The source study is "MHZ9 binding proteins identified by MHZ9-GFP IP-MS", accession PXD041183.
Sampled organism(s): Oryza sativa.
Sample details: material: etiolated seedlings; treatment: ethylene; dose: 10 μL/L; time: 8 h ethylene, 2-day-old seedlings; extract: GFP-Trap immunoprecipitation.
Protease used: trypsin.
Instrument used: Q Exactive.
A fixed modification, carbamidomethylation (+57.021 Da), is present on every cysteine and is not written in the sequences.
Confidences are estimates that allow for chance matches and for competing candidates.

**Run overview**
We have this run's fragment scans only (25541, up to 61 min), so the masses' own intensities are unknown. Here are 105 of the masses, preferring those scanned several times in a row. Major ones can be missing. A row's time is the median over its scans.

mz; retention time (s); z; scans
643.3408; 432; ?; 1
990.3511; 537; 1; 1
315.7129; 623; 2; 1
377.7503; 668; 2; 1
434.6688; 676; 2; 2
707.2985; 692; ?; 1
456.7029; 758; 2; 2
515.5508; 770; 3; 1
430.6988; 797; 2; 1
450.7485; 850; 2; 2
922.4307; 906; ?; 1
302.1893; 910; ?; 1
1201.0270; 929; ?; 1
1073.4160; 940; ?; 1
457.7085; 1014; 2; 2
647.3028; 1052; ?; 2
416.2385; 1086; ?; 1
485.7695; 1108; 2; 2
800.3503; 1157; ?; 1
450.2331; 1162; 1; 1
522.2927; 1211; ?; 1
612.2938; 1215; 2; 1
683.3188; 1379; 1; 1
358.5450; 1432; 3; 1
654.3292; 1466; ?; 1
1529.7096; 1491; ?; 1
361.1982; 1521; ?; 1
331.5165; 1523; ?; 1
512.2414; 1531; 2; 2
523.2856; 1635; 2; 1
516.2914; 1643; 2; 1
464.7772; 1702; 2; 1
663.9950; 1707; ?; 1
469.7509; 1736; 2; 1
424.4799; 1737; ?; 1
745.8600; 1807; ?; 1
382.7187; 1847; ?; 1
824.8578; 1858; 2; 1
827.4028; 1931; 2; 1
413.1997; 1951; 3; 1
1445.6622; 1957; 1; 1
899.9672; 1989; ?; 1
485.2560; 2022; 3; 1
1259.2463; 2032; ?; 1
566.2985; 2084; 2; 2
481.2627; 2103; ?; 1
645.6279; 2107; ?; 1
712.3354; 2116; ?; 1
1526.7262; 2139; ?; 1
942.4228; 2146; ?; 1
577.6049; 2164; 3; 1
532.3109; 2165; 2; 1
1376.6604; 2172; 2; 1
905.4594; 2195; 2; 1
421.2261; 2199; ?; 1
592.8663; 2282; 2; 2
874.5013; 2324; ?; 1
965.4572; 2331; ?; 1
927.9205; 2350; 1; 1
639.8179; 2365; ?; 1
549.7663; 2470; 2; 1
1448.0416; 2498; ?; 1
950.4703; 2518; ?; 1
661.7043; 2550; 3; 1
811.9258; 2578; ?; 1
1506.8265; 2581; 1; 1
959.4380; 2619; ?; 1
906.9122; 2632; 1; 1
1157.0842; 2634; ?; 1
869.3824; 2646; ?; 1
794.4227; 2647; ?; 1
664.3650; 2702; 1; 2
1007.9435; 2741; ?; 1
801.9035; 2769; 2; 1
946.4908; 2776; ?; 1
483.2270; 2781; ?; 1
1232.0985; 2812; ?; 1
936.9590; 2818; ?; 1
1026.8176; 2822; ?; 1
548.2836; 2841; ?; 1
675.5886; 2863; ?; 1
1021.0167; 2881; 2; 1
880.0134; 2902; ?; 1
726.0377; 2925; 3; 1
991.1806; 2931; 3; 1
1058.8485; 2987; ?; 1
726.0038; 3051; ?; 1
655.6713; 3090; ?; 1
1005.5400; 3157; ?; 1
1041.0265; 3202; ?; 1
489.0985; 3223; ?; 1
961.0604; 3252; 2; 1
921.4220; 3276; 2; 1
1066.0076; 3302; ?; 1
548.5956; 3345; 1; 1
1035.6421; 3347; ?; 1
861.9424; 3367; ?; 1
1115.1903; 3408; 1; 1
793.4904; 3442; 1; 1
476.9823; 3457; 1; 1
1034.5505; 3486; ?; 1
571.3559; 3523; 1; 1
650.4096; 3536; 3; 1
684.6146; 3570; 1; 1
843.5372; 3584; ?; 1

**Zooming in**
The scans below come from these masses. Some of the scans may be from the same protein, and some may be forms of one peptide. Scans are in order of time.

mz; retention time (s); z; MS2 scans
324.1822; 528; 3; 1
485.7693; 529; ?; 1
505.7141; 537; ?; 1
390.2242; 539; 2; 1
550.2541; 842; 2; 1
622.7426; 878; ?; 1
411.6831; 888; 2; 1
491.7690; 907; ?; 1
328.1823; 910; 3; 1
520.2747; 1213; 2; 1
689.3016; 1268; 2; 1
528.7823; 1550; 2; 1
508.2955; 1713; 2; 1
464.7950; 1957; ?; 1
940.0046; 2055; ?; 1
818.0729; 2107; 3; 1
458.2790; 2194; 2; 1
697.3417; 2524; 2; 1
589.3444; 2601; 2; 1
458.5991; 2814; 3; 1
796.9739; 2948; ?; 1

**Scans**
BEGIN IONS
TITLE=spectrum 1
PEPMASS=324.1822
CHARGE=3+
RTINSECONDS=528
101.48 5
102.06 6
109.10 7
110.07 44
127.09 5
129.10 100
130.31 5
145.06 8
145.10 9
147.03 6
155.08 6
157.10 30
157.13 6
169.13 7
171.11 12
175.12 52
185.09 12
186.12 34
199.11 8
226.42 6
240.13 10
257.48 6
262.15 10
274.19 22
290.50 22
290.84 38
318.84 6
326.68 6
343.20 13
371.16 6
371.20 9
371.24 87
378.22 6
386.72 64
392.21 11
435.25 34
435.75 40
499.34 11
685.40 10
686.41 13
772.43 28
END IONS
Suggested sequence: TPSGEKPVR
Probability correct: 99%
From: Malate dehydrogenase, cytoplasmic (Os10g0478200, Q7XDC8)
Fragment matches: {"102.06": "imm(E)", "145.06": "internal SG", "157.10": "internal PS-CO", "171.11": "a2", "175.12": "y1", "185.09": "internal PS", "186.12": "y3++", "199.11": "b2", "274.19": "y2", "290.50": "y8+++", "343.20": "y6++", "371.16": "internal PSGE", "371.24": "y3", "386.72": "y7++", "435.25": "y8++", "499.34": "y4", "685.40": "y6", "772.43": "y7"}

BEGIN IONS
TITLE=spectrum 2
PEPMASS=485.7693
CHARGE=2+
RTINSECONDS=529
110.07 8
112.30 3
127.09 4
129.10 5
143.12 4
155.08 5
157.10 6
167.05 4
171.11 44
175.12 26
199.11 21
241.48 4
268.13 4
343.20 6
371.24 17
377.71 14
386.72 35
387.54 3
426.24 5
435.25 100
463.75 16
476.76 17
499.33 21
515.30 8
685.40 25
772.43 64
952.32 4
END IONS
Same neutral mass as scan 1, in a different charge state and at about the same time. Shared peaks include scan 1's y1, y3, y4, y6, y6++, y7, y7++ and y8++.
Suggested sequence: TPSGEKPVR
Probability correct: 99%
From: Malate dehydrogenase, cytoplasmic (Os10g0478200, Q7XDC8)
Fragment matches: {"171.11": "a2", "175.12": "y1", "199.11": "b2", "268.13": "b3-H2O", "343.20": "y6++", "371.24": "y3", "377.71": "y7-H2O++", "386.72": "y7++", "426.24": "y8-H2O++", "435.25": "y8++", "476.76": "p-H2O++", "499.33": "y4", "685.40": "y6", "772.43": "y7"}

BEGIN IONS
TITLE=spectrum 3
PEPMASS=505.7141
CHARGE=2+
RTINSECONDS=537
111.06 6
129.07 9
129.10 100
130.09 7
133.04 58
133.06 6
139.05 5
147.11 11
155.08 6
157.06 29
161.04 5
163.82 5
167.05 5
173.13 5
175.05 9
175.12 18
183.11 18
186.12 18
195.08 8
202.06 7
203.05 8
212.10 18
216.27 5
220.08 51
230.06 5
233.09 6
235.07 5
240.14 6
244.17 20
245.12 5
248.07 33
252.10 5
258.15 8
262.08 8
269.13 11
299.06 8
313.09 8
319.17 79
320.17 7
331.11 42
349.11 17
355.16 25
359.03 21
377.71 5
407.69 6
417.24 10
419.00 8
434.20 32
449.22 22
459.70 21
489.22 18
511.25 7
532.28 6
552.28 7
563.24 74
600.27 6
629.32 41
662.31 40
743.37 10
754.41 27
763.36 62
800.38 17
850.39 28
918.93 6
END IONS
Suggested sequence: CSTVEDGSR
Probability correct: 99%
From: Hydroxymethylglutaryl-CoA synthase (Os03g0118800, Q0DVQ0)
Fragment matches: {"133.04": "a1", "175.12": "y1", "220.08": "a2", "230.06": "b2-H2O", "245.12": "y2-NH3", "248.07": "b2", "319.17": "y3", "331.11": "b3-H2O", "349.11": "b3", "434.20": "y4", "563.24": "y5", "662.31": "y6", "763.36": "y7", "850.39": "y8"}

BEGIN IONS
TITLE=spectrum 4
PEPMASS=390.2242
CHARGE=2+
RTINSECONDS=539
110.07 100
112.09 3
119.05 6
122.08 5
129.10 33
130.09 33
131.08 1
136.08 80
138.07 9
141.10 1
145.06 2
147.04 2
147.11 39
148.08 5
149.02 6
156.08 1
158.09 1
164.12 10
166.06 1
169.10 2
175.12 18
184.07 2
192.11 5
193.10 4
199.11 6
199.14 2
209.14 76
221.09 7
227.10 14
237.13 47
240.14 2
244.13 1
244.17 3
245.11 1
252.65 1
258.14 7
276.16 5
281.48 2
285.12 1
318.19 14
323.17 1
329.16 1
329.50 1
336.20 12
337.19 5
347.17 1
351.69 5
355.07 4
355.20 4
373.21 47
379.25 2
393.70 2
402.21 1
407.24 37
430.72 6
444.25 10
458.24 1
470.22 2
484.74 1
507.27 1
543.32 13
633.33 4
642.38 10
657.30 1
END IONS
Suggested sequence: HVVAPEK
Probability correct: 99%
From: Hydroxymethylglutaryl-CoA synthase (Os03g0118800, Q0DVQ0)
Fragment matches: {"110.07": "imm(H)", "129.10": "y1-H2O", "130.09": "y1-NH3", "141.10": "internal AP-CO", "147.11": "y1", "169.10": "internal AP", "199.11": "internal PE-CO", "199.14": "internal VV", "209.14": "a2", "227.10": "internal PE", "237.13": "b2", "252.65": "b5++", "258.14": "y2-H2O", "276.16": "y2", "318.19": "b3-H2O", "336.20": "b3", "355.20": "y3-H2O", "373.21": "y3", "379.25": "a4", "407.24": "b4", "444.25": "y4", "543.32": "y5", "633.33": "b6", "642.38": "y6"}

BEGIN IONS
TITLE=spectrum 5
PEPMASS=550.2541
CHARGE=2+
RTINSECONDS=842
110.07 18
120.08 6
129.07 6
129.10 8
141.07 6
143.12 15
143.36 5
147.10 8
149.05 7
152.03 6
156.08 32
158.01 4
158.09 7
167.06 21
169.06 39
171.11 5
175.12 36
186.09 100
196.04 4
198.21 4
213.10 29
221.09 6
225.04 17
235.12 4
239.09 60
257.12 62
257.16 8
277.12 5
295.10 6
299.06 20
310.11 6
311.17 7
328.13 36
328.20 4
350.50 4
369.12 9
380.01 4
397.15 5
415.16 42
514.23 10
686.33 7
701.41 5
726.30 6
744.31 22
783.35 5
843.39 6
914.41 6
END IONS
Suggested sequence: GQAVTEVSN(deam)GH
Probability correct: 98%
From: Hydroxymethylglutaryl-CoA synthase (Os03g0118800, Q0DVQ0)
Fragment matches: {"110.07": "imm(H)", "143.12": "internal AV-CO", "156.08": "y1", "158.09": "a2", "169.06": "b2-NH3", "171.11": "internal AV", "186.09": "b2", "213.10": "y2", "257.12": "b3", "310.11": "y3-H2O", "328.13": "y3", "397.15": "y4-H2O", "415.16": "y4", "514.23": "y5", "726.30": "y7-H2O", "744.31": "y7", "843.39": "y8"}

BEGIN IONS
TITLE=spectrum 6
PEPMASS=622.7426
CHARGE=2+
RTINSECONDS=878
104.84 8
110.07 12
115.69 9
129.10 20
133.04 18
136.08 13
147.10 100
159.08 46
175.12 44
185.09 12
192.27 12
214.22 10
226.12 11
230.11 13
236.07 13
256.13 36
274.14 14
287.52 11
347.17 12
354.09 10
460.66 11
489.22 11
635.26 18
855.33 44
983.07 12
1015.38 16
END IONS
Suggested sequence: TGACGYGENCR
Probability correct: 90%
From: Zinc finger CCCH domain-containing protein 5 (Os01g0257400, Q5NAV3)
Fragment matches: {"133.04": "imm(C(cam))", "136.08": "imm(Y)", "159.08": "b2", "175.12": "y1", "230.11": "b3", "635.26": "y5", "855.33": "y7", "1015.38": "y8"}

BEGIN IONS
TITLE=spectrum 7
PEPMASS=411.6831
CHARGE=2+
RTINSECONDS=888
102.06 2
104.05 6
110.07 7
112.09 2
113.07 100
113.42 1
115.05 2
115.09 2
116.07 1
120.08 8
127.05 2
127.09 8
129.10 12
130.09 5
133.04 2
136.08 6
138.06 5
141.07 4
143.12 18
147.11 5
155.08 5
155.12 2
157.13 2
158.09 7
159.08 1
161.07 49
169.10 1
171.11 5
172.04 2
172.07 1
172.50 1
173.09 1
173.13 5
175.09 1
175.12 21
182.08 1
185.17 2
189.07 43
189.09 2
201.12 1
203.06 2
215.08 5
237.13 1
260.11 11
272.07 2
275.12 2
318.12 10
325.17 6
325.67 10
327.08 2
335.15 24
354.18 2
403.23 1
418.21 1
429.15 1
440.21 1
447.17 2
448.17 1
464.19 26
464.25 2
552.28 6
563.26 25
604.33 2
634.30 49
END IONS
Suggested sequence: GMAVECR
Probability correct: 98%
From: 26S proteasome non-ATPase regulatory subunit 1 homolog (OsJ_16095, A3AX85)
Fragment matches: {"102.06": "imm(E)", "104.05": "imm(M)", "112.09": "imm(R-NH3)", "133.04": "imm(C(cam))", "143.12": "internal AV-CO", "158.09": "y1-NH3", "161.07": "a2", "171.11": "internal AV", "175.12": "y1", "189.07": "b2", "260.11": "b3", "318.12": "y2-NH3", "335.15": "y2", "447.17": "y3-NH3", "464.19": "y3", "563.26": "y4", "634.30": "y5"}

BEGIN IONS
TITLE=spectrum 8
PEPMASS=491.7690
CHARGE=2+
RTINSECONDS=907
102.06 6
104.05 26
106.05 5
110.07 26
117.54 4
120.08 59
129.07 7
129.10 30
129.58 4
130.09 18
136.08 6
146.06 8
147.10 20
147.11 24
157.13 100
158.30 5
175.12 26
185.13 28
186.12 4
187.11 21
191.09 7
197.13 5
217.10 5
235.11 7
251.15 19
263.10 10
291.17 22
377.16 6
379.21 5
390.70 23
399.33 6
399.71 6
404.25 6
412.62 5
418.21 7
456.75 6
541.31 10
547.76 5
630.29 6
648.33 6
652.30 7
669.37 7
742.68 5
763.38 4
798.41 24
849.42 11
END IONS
Suggested sequence: ALEQHLSGK
Probability correct: 99%
From: Elongation factor 1-beta (Os07g0662500, P29545)
Fragment matches: {"102.06": "imm(E)", "110.07": "imm(H)", "129.10": "y1-H2O", "130.09": "y1-NH3", "147.11": "y1", "157.13": "a2", "185.13": "b2", "187.11": "y2-NH3", "251.15": "internal HL", "291.17": "y3", "390.70": "y7-H2O++", "399.71": "y7++", "404.25": "y4", "541.31": "y5", "669.37": "y6", "798.41": "y7"}

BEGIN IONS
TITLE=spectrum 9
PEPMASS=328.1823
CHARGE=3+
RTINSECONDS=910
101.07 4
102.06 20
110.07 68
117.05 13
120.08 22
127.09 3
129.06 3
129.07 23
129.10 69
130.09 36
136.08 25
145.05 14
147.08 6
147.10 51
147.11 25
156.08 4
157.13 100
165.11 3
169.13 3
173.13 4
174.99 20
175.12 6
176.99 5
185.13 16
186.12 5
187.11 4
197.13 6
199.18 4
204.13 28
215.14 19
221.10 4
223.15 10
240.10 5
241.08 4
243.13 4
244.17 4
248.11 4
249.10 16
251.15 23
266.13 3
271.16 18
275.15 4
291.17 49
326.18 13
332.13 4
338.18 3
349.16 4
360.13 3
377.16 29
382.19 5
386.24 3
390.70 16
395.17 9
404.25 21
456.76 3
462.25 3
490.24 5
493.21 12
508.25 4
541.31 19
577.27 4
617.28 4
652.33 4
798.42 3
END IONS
Same neutral mass as scan 8, in a different charge state and at about the same time. Shared peaks include scan 8's b2, y1, y3, y4, y5 and y7.
Suggested sequence: ALEQHLSGK
Probability correct: 99%
From: Elongation factor 1-beta (Os07g0662500, P29545)
Fragment matches: {"101.07": "imm(Q)", "102.06": "imm(E)", "110.07": "imm(H)", "129.10": "y1-H2O", "130.09": "y1-NH3", "147.11": "y1", "157.13": "a2", "185.13": "b2", "186.12": "y2-H2O", "187.11": "y2-NH3", "204.13": "y2", "215.14": "internal LE-CO", "223.15": "internal HL-CO", "243.13": "internal LE", "251.15": "internal HL", "266.13": "internal QH", "271.16": "y5++", "291.17": "y3", "326.18": "y6-H2O++", "338.18": "internal HLS", "377.16": "internal EQH-H2O", "386.24": "y4-H2O", "390.70": "y7-H2O++", "395.17": "internal EQH", "404.25": "y4", "508.25": "internal LEQH", "541.31": "y5", "798.42": "y7"}

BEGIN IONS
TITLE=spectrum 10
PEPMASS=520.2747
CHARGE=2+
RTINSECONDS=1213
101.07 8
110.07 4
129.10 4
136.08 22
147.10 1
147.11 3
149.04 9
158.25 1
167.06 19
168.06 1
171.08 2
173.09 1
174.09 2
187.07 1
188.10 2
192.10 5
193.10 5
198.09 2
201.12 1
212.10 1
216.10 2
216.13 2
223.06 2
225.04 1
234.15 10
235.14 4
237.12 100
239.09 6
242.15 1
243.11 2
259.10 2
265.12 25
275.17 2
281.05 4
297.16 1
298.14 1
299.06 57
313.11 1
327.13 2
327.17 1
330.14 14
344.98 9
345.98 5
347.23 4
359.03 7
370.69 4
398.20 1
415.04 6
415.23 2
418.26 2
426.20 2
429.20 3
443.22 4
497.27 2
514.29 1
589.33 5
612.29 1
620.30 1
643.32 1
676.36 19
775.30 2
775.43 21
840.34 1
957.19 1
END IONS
Suggested sequence: TYVSGNAISK
Probability correct: 99%
From: Elongation factor 1-beta (Os07g0662500, P29545)
Fragment matches: {"129.10": "y1-H2O", "136.08": "imm(Y)", "147.11": "y1", "201.12": "internal IS", "216.13": "y2-H2O", "234.15": "y2", "237.12": "a2", "243.11": "internal GNA", "259.10": "internal SGN", "265.12": "b2", "330.14": "internal SGNA", "347.23": "y3", "418.26": "y4", "514.29": "y5-H2O", "589.33": "y6", "676.36": "y7", "775.43": "y8"}

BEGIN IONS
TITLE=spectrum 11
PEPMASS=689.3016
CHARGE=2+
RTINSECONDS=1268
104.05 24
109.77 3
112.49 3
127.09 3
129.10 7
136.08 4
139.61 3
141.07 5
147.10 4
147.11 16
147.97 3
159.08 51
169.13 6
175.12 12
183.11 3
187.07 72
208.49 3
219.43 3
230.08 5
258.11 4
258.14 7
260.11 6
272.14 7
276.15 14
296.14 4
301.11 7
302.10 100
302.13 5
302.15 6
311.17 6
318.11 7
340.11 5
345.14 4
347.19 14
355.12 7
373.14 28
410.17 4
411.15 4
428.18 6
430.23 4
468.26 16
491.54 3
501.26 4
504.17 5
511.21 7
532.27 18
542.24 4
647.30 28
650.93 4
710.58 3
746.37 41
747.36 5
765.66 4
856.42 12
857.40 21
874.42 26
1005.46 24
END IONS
Suggested sequence: DADAMQVDNAAEK
Probability correct: 99%
From: 26S proteasome non-ATPase regulatory subunit 1 homolog (OsJ_16095, A3AX85)
Fragment matches: {"104.05": "imm(M)", "129.10": "y1-H2O", "147.11": "y1", "159.08": "a2", "187.07": "b2", "230.08": "internal DN", "258.11": "internal ADA", "258.14": "y2-H2O", "260.11": "internal MQ", "276.15": "y2", "301.11": "internal DNA", "302.10": "b3", "318.11": "internal DAM", "345.14": "a4", "347.19": "y3", "355.12": "b4-H2O", "373.14": "b4", "504.17": "b5", "532.27": "y5", "647.30": "y6", "746.37": "y7", "856.42": "y8-H2O", "857.40": "y8-NH3", "874.42": "y8", "1005.46": "y9"}

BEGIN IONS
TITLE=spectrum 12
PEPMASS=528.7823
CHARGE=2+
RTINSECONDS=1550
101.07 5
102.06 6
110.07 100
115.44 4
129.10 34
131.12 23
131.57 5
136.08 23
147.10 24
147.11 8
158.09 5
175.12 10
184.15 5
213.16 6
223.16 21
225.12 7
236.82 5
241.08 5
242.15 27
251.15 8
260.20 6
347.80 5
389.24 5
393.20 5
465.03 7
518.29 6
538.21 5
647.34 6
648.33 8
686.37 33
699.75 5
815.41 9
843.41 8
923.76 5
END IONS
Suggested sequence: LQEPAEELK
Probability correct: 99%
From: 26S proteasome non-ATPase regulatory subunit 1 homolog (OsJ_16095, A3AX85)
Fragment matches: {"101.07": "imm(Q)", "102.06": "imm(E)", "129.10": "y1-H2O", "147.11": "y1", "225.12": "b2-NH3", "242.15": "b2", "260.20": "y2", "389.24": "y3", "518.29": "y4", "686.37": "y6", "815.41": "y7"}

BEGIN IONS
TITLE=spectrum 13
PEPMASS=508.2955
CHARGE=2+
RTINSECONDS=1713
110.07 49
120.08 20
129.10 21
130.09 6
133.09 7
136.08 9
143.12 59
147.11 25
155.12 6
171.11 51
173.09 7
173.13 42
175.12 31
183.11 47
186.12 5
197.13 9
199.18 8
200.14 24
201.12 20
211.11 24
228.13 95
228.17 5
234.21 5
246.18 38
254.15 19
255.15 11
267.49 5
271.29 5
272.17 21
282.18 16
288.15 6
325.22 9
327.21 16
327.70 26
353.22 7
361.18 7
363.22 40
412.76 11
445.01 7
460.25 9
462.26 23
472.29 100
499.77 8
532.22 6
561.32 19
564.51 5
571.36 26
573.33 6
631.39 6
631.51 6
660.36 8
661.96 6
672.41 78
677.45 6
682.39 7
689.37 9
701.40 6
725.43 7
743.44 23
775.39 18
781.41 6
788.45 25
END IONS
Suggested sequence: LNVQVTDVK
Probability correct: 90%
From: Malate dehydrogenase, cytoplasmic (Os10g0478200, Q7XDC8)
Fragment matches: {"129.10": "y1-H2O", "130.09": "y1-NH3", "147.11": "y1", "200.14": "a2", "211.11": "b2-NH3", "228.13": "b2", "228.17": "y2-H2O", "246.18": "y2", "327.21": "b3", "462.26": "y4", "499.77": "p-NH3++", "561.32": "y5", "689.37": "y6", "788.45": "y7"}

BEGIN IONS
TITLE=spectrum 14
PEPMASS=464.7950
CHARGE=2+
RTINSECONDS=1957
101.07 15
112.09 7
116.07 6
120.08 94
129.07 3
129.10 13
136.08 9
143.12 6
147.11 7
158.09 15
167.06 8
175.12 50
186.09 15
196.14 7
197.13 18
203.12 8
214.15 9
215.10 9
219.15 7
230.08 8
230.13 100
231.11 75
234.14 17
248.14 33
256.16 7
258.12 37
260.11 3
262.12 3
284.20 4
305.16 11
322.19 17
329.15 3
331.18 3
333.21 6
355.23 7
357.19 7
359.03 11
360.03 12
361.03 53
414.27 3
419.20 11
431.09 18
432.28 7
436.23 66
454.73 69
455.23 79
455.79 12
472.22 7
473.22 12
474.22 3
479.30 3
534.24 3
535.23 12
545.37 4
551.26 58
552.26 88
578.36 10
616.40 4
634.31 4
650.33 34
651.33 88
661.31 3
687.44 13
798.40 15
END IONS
Suggested sequence: QLAALVVSK
Probability correct: 90%
From: 26S proteasome non-ATPase regulatory subunit 1 homolog (OsJ_16095, A3AX85)
Fragment matches: {"101.07": "a1", "129.10": "y1-H2O", "147.11": "y1", "214.15": "a2", "234.14": "y2", "333.21": "y3", "414.27": "y4-H2O", "432.28": "y4", "455.79": "p-H2O++", "479.30": "b5-H2O", "545.37": "y5", "578.36": "b6-H2O", "616.40": "y6", "687.44": "y7"}

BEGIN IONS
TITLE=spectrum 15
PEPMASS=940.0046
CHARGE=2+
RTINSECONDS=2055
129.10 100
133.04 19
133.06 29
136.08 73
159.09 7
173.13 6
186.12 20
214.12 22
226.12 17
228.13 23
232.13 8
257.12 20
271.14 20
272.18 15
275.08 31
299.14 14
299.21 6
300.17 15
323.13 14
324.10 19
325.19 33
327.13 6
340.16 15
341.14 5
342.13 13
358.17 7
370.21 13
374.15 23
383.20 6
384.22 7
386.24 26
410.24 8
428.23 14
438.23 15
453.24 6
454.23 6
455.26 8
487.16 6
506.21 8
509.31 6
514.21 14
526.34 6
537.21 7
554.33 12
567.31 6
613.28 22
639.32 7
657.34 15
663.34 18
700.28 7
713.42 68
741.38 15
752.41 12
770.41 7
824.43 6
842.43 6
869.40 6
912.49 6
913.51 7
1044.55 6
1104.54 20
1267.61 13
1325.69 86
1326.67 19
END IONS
Suggested sequence: AVGVNLPGGGAASSAAAAAPAAK
Probability correct: 60%
From: Elongation factor 1-beta (Os07g0662500, P29545), if the peptide is right
Fragment matches: {"129.10": "y1-H2O", "228.13": "b3", "386.24": "y4", "554.33": "b6", "663.34": "y17++", "1325.69": "y17"}

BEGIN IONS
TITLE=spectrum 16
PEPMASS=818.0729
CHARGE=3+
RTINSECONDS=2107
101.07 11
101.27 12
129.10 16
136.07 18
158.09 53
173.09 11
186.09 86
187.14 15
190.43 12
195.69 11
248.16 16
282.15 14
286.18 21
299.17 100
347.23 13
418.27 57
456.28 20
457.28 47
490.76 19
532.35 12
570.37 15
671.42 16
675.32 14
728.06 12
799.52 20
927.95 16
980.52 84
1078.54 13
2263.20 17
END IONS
Suggested sequence: NAIIWGNHSSTQYPDVNHATVK
Probability correct: 90%
From: Malate dehydrogenase, cytoplasmic (Os10g0478200, Q7XDC8)
Fragment matches: {"101.07": "imm(Q)", "129.10": "y1-H2O", "136.07": "imm(Y)", "158.09": "a2", "173.09": "internal AT", "186.09": "b2", "282.15": "b3-NH3", "299.17": "b3", "347.23": "y3", "418.27": "y4", "490.76": "y9++", "927.95": "y17++", "980.52": "y9"}

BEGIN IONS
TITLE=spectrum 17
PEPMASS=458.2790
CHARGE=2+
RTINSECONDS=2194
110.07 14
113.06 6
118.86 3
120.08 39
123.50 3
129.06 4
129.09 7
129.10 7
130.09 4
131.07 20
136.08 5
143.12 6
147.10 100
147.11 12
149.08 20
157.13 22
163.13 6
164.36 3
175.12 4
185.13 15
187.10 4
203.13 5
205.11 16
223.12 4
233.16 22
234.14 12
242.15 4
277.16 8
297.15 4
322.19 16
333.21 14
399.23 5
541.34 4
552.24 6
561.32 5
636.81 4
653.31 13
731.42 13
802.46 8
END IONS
Suggested sequence: IAGILDVSK
Probability correct: 99%
From: Hydroxymethylglutaryl-CoA synthase (Os03g0118800, Q0DVQ0)
Fragment matches: {"129.10": "y1-H2O", "130.09": "y1-NH3", "147.11": "y1", "157.13": "a2", "185.13": "b2", "234.14": "y2", "242.15": "b3", "333.21": "y3", "561.32": "y5", "731.42": "y7", "802.46": "y8"}

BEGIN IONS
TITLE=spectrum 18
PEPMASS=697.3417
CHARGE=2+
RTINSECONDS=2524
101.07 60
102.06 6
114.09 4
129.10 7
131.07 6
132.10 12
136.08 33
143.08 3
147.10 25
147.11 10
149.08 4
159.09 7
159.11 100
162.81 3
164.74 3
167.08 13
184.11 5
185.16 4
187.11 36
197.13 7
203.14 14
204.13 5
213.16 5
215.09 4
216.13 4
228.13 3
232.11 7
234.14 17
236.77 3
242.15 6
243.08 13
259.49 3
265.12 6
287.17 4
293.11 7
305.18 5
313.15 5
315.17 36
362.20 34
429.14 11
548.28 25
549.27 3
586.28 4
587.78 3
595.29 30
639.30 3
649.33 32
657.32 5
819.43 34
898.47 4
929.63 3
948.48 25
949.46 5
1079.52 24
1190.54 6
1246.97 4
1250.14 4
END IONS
Suggested sequence: SVQMEGLTWGASK
Probability correct: 99%
From: Elongation factor 1-beta (Os07g0662500, P29545)
Fragment matches: {"101.07": "imm(Q)", "102.06": "imm(E)", "129.10": "y1-H2O", "147.11": "y1", "159.09": "imm(W)", "159.11": "a2", "187.11": "b2", "216.13": "y2-H2O", "228.13": "internal VQ", "234.14": "y2", "287.17": "a3", "305.18": "y3", "315.17": "b3", "362.20": "y4", "548.28": "y5", "595.29": "y11-H2O++", "649.33": "y6", "819.43": "y8", "948.48": "y9", "1079.52": "y10", "1190.54": "y11-NH3"}

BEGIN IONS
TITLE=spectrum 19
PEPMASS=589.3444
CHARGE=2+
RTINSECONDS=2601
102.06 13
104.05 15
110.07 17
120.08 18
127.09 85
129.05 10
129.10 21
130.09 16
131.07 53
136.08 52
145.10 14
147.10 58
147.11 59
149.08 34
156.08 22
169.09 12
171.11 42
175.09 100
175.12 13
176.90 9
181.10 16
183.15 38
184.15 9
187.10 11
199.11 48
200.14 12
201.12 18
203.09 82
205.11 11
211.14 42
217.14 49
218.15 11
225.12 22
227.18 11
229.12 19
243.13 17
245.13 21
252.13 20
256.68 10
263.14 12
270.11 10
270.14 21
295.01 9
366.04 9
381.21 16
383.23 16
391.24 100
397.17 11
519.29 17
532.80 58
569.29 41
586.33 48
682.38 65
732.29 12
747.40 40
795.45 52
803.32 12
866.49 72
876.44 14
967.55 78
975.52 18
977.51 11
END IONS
Suggested sequence: LPTAILSTYAK
Probability correct: 99%
From: 26S proteasome non-ATPase regulatory subunit 1 homolog (OsJ_16095, A3AX85)
Fragment matches: {"129.10": "y1-H2O", "130.09": "y1-NH3", "136.08": "imm(Y)", "147.11": "y1", "183.15": "a2", "200.14": "y2-H2O", "201.12": "y2-NH3", "211.14": "b2", "218.15": "y2", "252.13": "internal PTA-H2O", "270.14": "internal PTA", "381.21": "y3", "383.23": "b4", "532.80": "y10++", "569.29": "y5", "682.38": "y6", "866.49": "y8", "967.55": "y9"}
Apparently also in the isolation window: AMVELDGAPFK, charge 2, m/z 589.30; its peaks: b2 203.09, y3 391.24, y5 519.29, y7 747.40, y8 876.44

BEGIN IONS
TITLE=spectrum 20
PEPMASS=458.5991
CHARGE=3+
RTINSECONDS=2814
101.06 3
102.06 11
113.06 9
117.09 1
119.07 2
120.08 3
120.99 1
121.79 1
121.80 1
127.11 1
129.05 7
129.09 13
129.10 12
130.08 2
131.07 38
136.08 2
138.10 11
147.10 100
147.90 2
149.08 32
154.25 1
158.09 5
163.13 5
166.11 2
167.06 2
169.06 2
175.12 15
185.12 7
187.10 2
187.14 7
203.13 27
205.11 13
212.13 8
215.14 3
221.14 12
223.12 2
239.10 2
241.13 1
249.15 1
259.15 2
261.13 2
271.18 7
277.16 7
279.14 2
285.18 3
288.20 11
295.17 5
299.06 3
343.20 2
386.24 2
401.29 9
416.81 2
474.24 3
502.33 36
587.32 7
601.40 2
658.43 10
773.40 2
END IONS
Suggested sequence: KVDMLEGVTILR
Probability correct: 99%
From: Large ribosomal subunit protein uL6 (RPL9, P49210)
Fragment matches: {"102.06": "imm(E)", "158.09": "y1-NH3", "175.12": "y1", "271.18": "y2-NH3", "288.20": "y2", "343.20": "b3", "401.29": "y3", "474.24": "b4", "502.33": "y4", "587.32": "b5", "601.40": "y5", "658.43": "y6"}

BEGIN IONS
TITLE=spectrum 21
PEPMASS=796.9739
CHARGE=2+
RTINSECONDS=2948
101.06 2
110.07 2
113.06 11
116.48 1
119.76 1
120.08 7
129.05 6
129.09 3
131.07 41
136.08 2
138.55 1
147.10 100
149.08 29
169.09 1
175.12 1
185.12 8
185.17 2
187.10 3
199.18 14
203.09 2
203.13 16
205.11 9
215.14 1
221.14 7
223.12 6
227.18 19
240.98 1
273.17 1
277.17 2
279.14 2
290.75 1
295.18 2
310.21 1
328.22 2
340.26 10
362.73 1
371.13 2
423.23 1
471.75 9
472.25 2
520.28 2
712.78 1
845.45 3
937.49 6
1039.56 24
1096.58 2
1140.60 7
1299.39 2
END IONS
Suggested sequence: IILITPPPIYEPAR
Probability correct: 99%
From: Os01g0214200 protein (Os01g0214200, Q7F6R1)
Fragment matches: {"136.08": "imm(Y)", "175.12": "y1", "199.18": "a2", "227.18": "b2", "310.21": "internal LIT-H2O", "328.22": "internal LIT", "340.26": "b3", "423.23": "y7++", "471.75": "y8++", "472.25": "y4", "520.28": "y9++", "845.45": "y7", "1039.56": "y9", "1140.60": "y10"}

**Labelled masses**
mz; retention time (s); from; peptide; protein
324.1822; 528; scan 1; TPSGEKPVR; Os10g0478200
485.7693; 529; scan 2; TPSGEKPVR; Os10g0478200
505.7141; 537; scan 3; CSTVEDGSR; Hydroxymethylglutaryl-CoA synthase (Q0DVQ0)
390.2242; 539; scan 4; HVVAPEK; Hydroxymethylglutaryl-CoA synthase (Q0DVQ0)
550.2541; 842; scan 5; GQAVTEVSN(deam)GH; Hydroxymethylglutaryl-CoA synthase (Q0DVQ0)
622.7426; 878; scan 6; TGACGYGENCR; Os01g0257400
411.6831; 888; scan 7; GMAVECR; 26S proteasome non-ATPase regulatory subunit 1 homolog (A3AX85)
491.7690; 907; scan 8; ALEQHLSGK; Os07g0662500
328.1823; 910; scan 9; ALEQHLSGK; Os07g0662500
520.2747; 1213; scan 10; TYVSGNAISK; Os07g0662500
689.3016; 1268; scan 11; DADAMQVDNAAEK; 26S proteasome non-ATPase regulatory subunit 1 homolog (A3AX85)
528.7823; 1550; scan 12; LQEPAEELK; 26S proteasome non-ATPase regulatory subunit 1 homolog (A3AX85)
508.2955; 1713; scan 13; LNVQVTDVK; Os10g0478200
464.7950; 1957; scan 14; QLAALVVSK; 26S proteasome non-ATPase regulatory subunit 1 homolog (A3AX85)
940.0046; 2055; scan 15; AVGVNLPGGGAASSAAAAAPAAK (uncertain); Os07g0662500, if the peptide is right
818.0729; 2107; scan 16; NAIIWGNHSSTQYPDVNHATVK; Os10g0478200
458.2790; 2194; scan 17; IAGILDVSK; Hydroxymethylglutaryl-CoA synthase (Q0DVQ0)
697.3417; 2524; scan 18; SVQMEGLTWGASK; Os07g0662500
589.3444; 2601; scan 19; LPTAILSTYAK; 26S proteasome non-ATPase regulatory subunit 1 homolog (A3AX85)
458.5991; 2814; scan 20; KVDMLEGVTILR; RPL9
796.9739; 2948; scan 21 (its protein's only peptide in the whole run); IILITPPPIYEPAR; Os01g0214200 protein (Q7F6R1) (rests on one peptide)

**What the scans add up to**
- Scans 1, 2, 13 and 16: 3 peptides of Malate dehydrogenase, cytoplasmic (Os10g0478200, Q7XDC8). These scans cover residues 172-211 of its 332 residues.
- Scans 3, 4, 5 and 17: 4 peptides of Hydroxymethylglutaryl-CoA synthase (Os03g0118800, Q0DVQ0). These scans cover residues 273-281, 385-393, 399-405 and 453-463 of its 463 residues.
- Scans 7, 11, 12, 14 and 19: 5 peptides of 26S proteasome non-ATPase regulatory subunit 1 homolog (OsJ_16095, A3AX85). These scans cover residues 19-27, 65-73, 158-164, 846-856 and 893-905 of its 1007 residues.
- Scans 8, 9, 10 and 18: 3 peptides of Elongation factor 1-beta (Os07g0662500, P29545). These scans cover residues 16-34 and 160-172 of its 224 residues. Scan 15 may belong here too.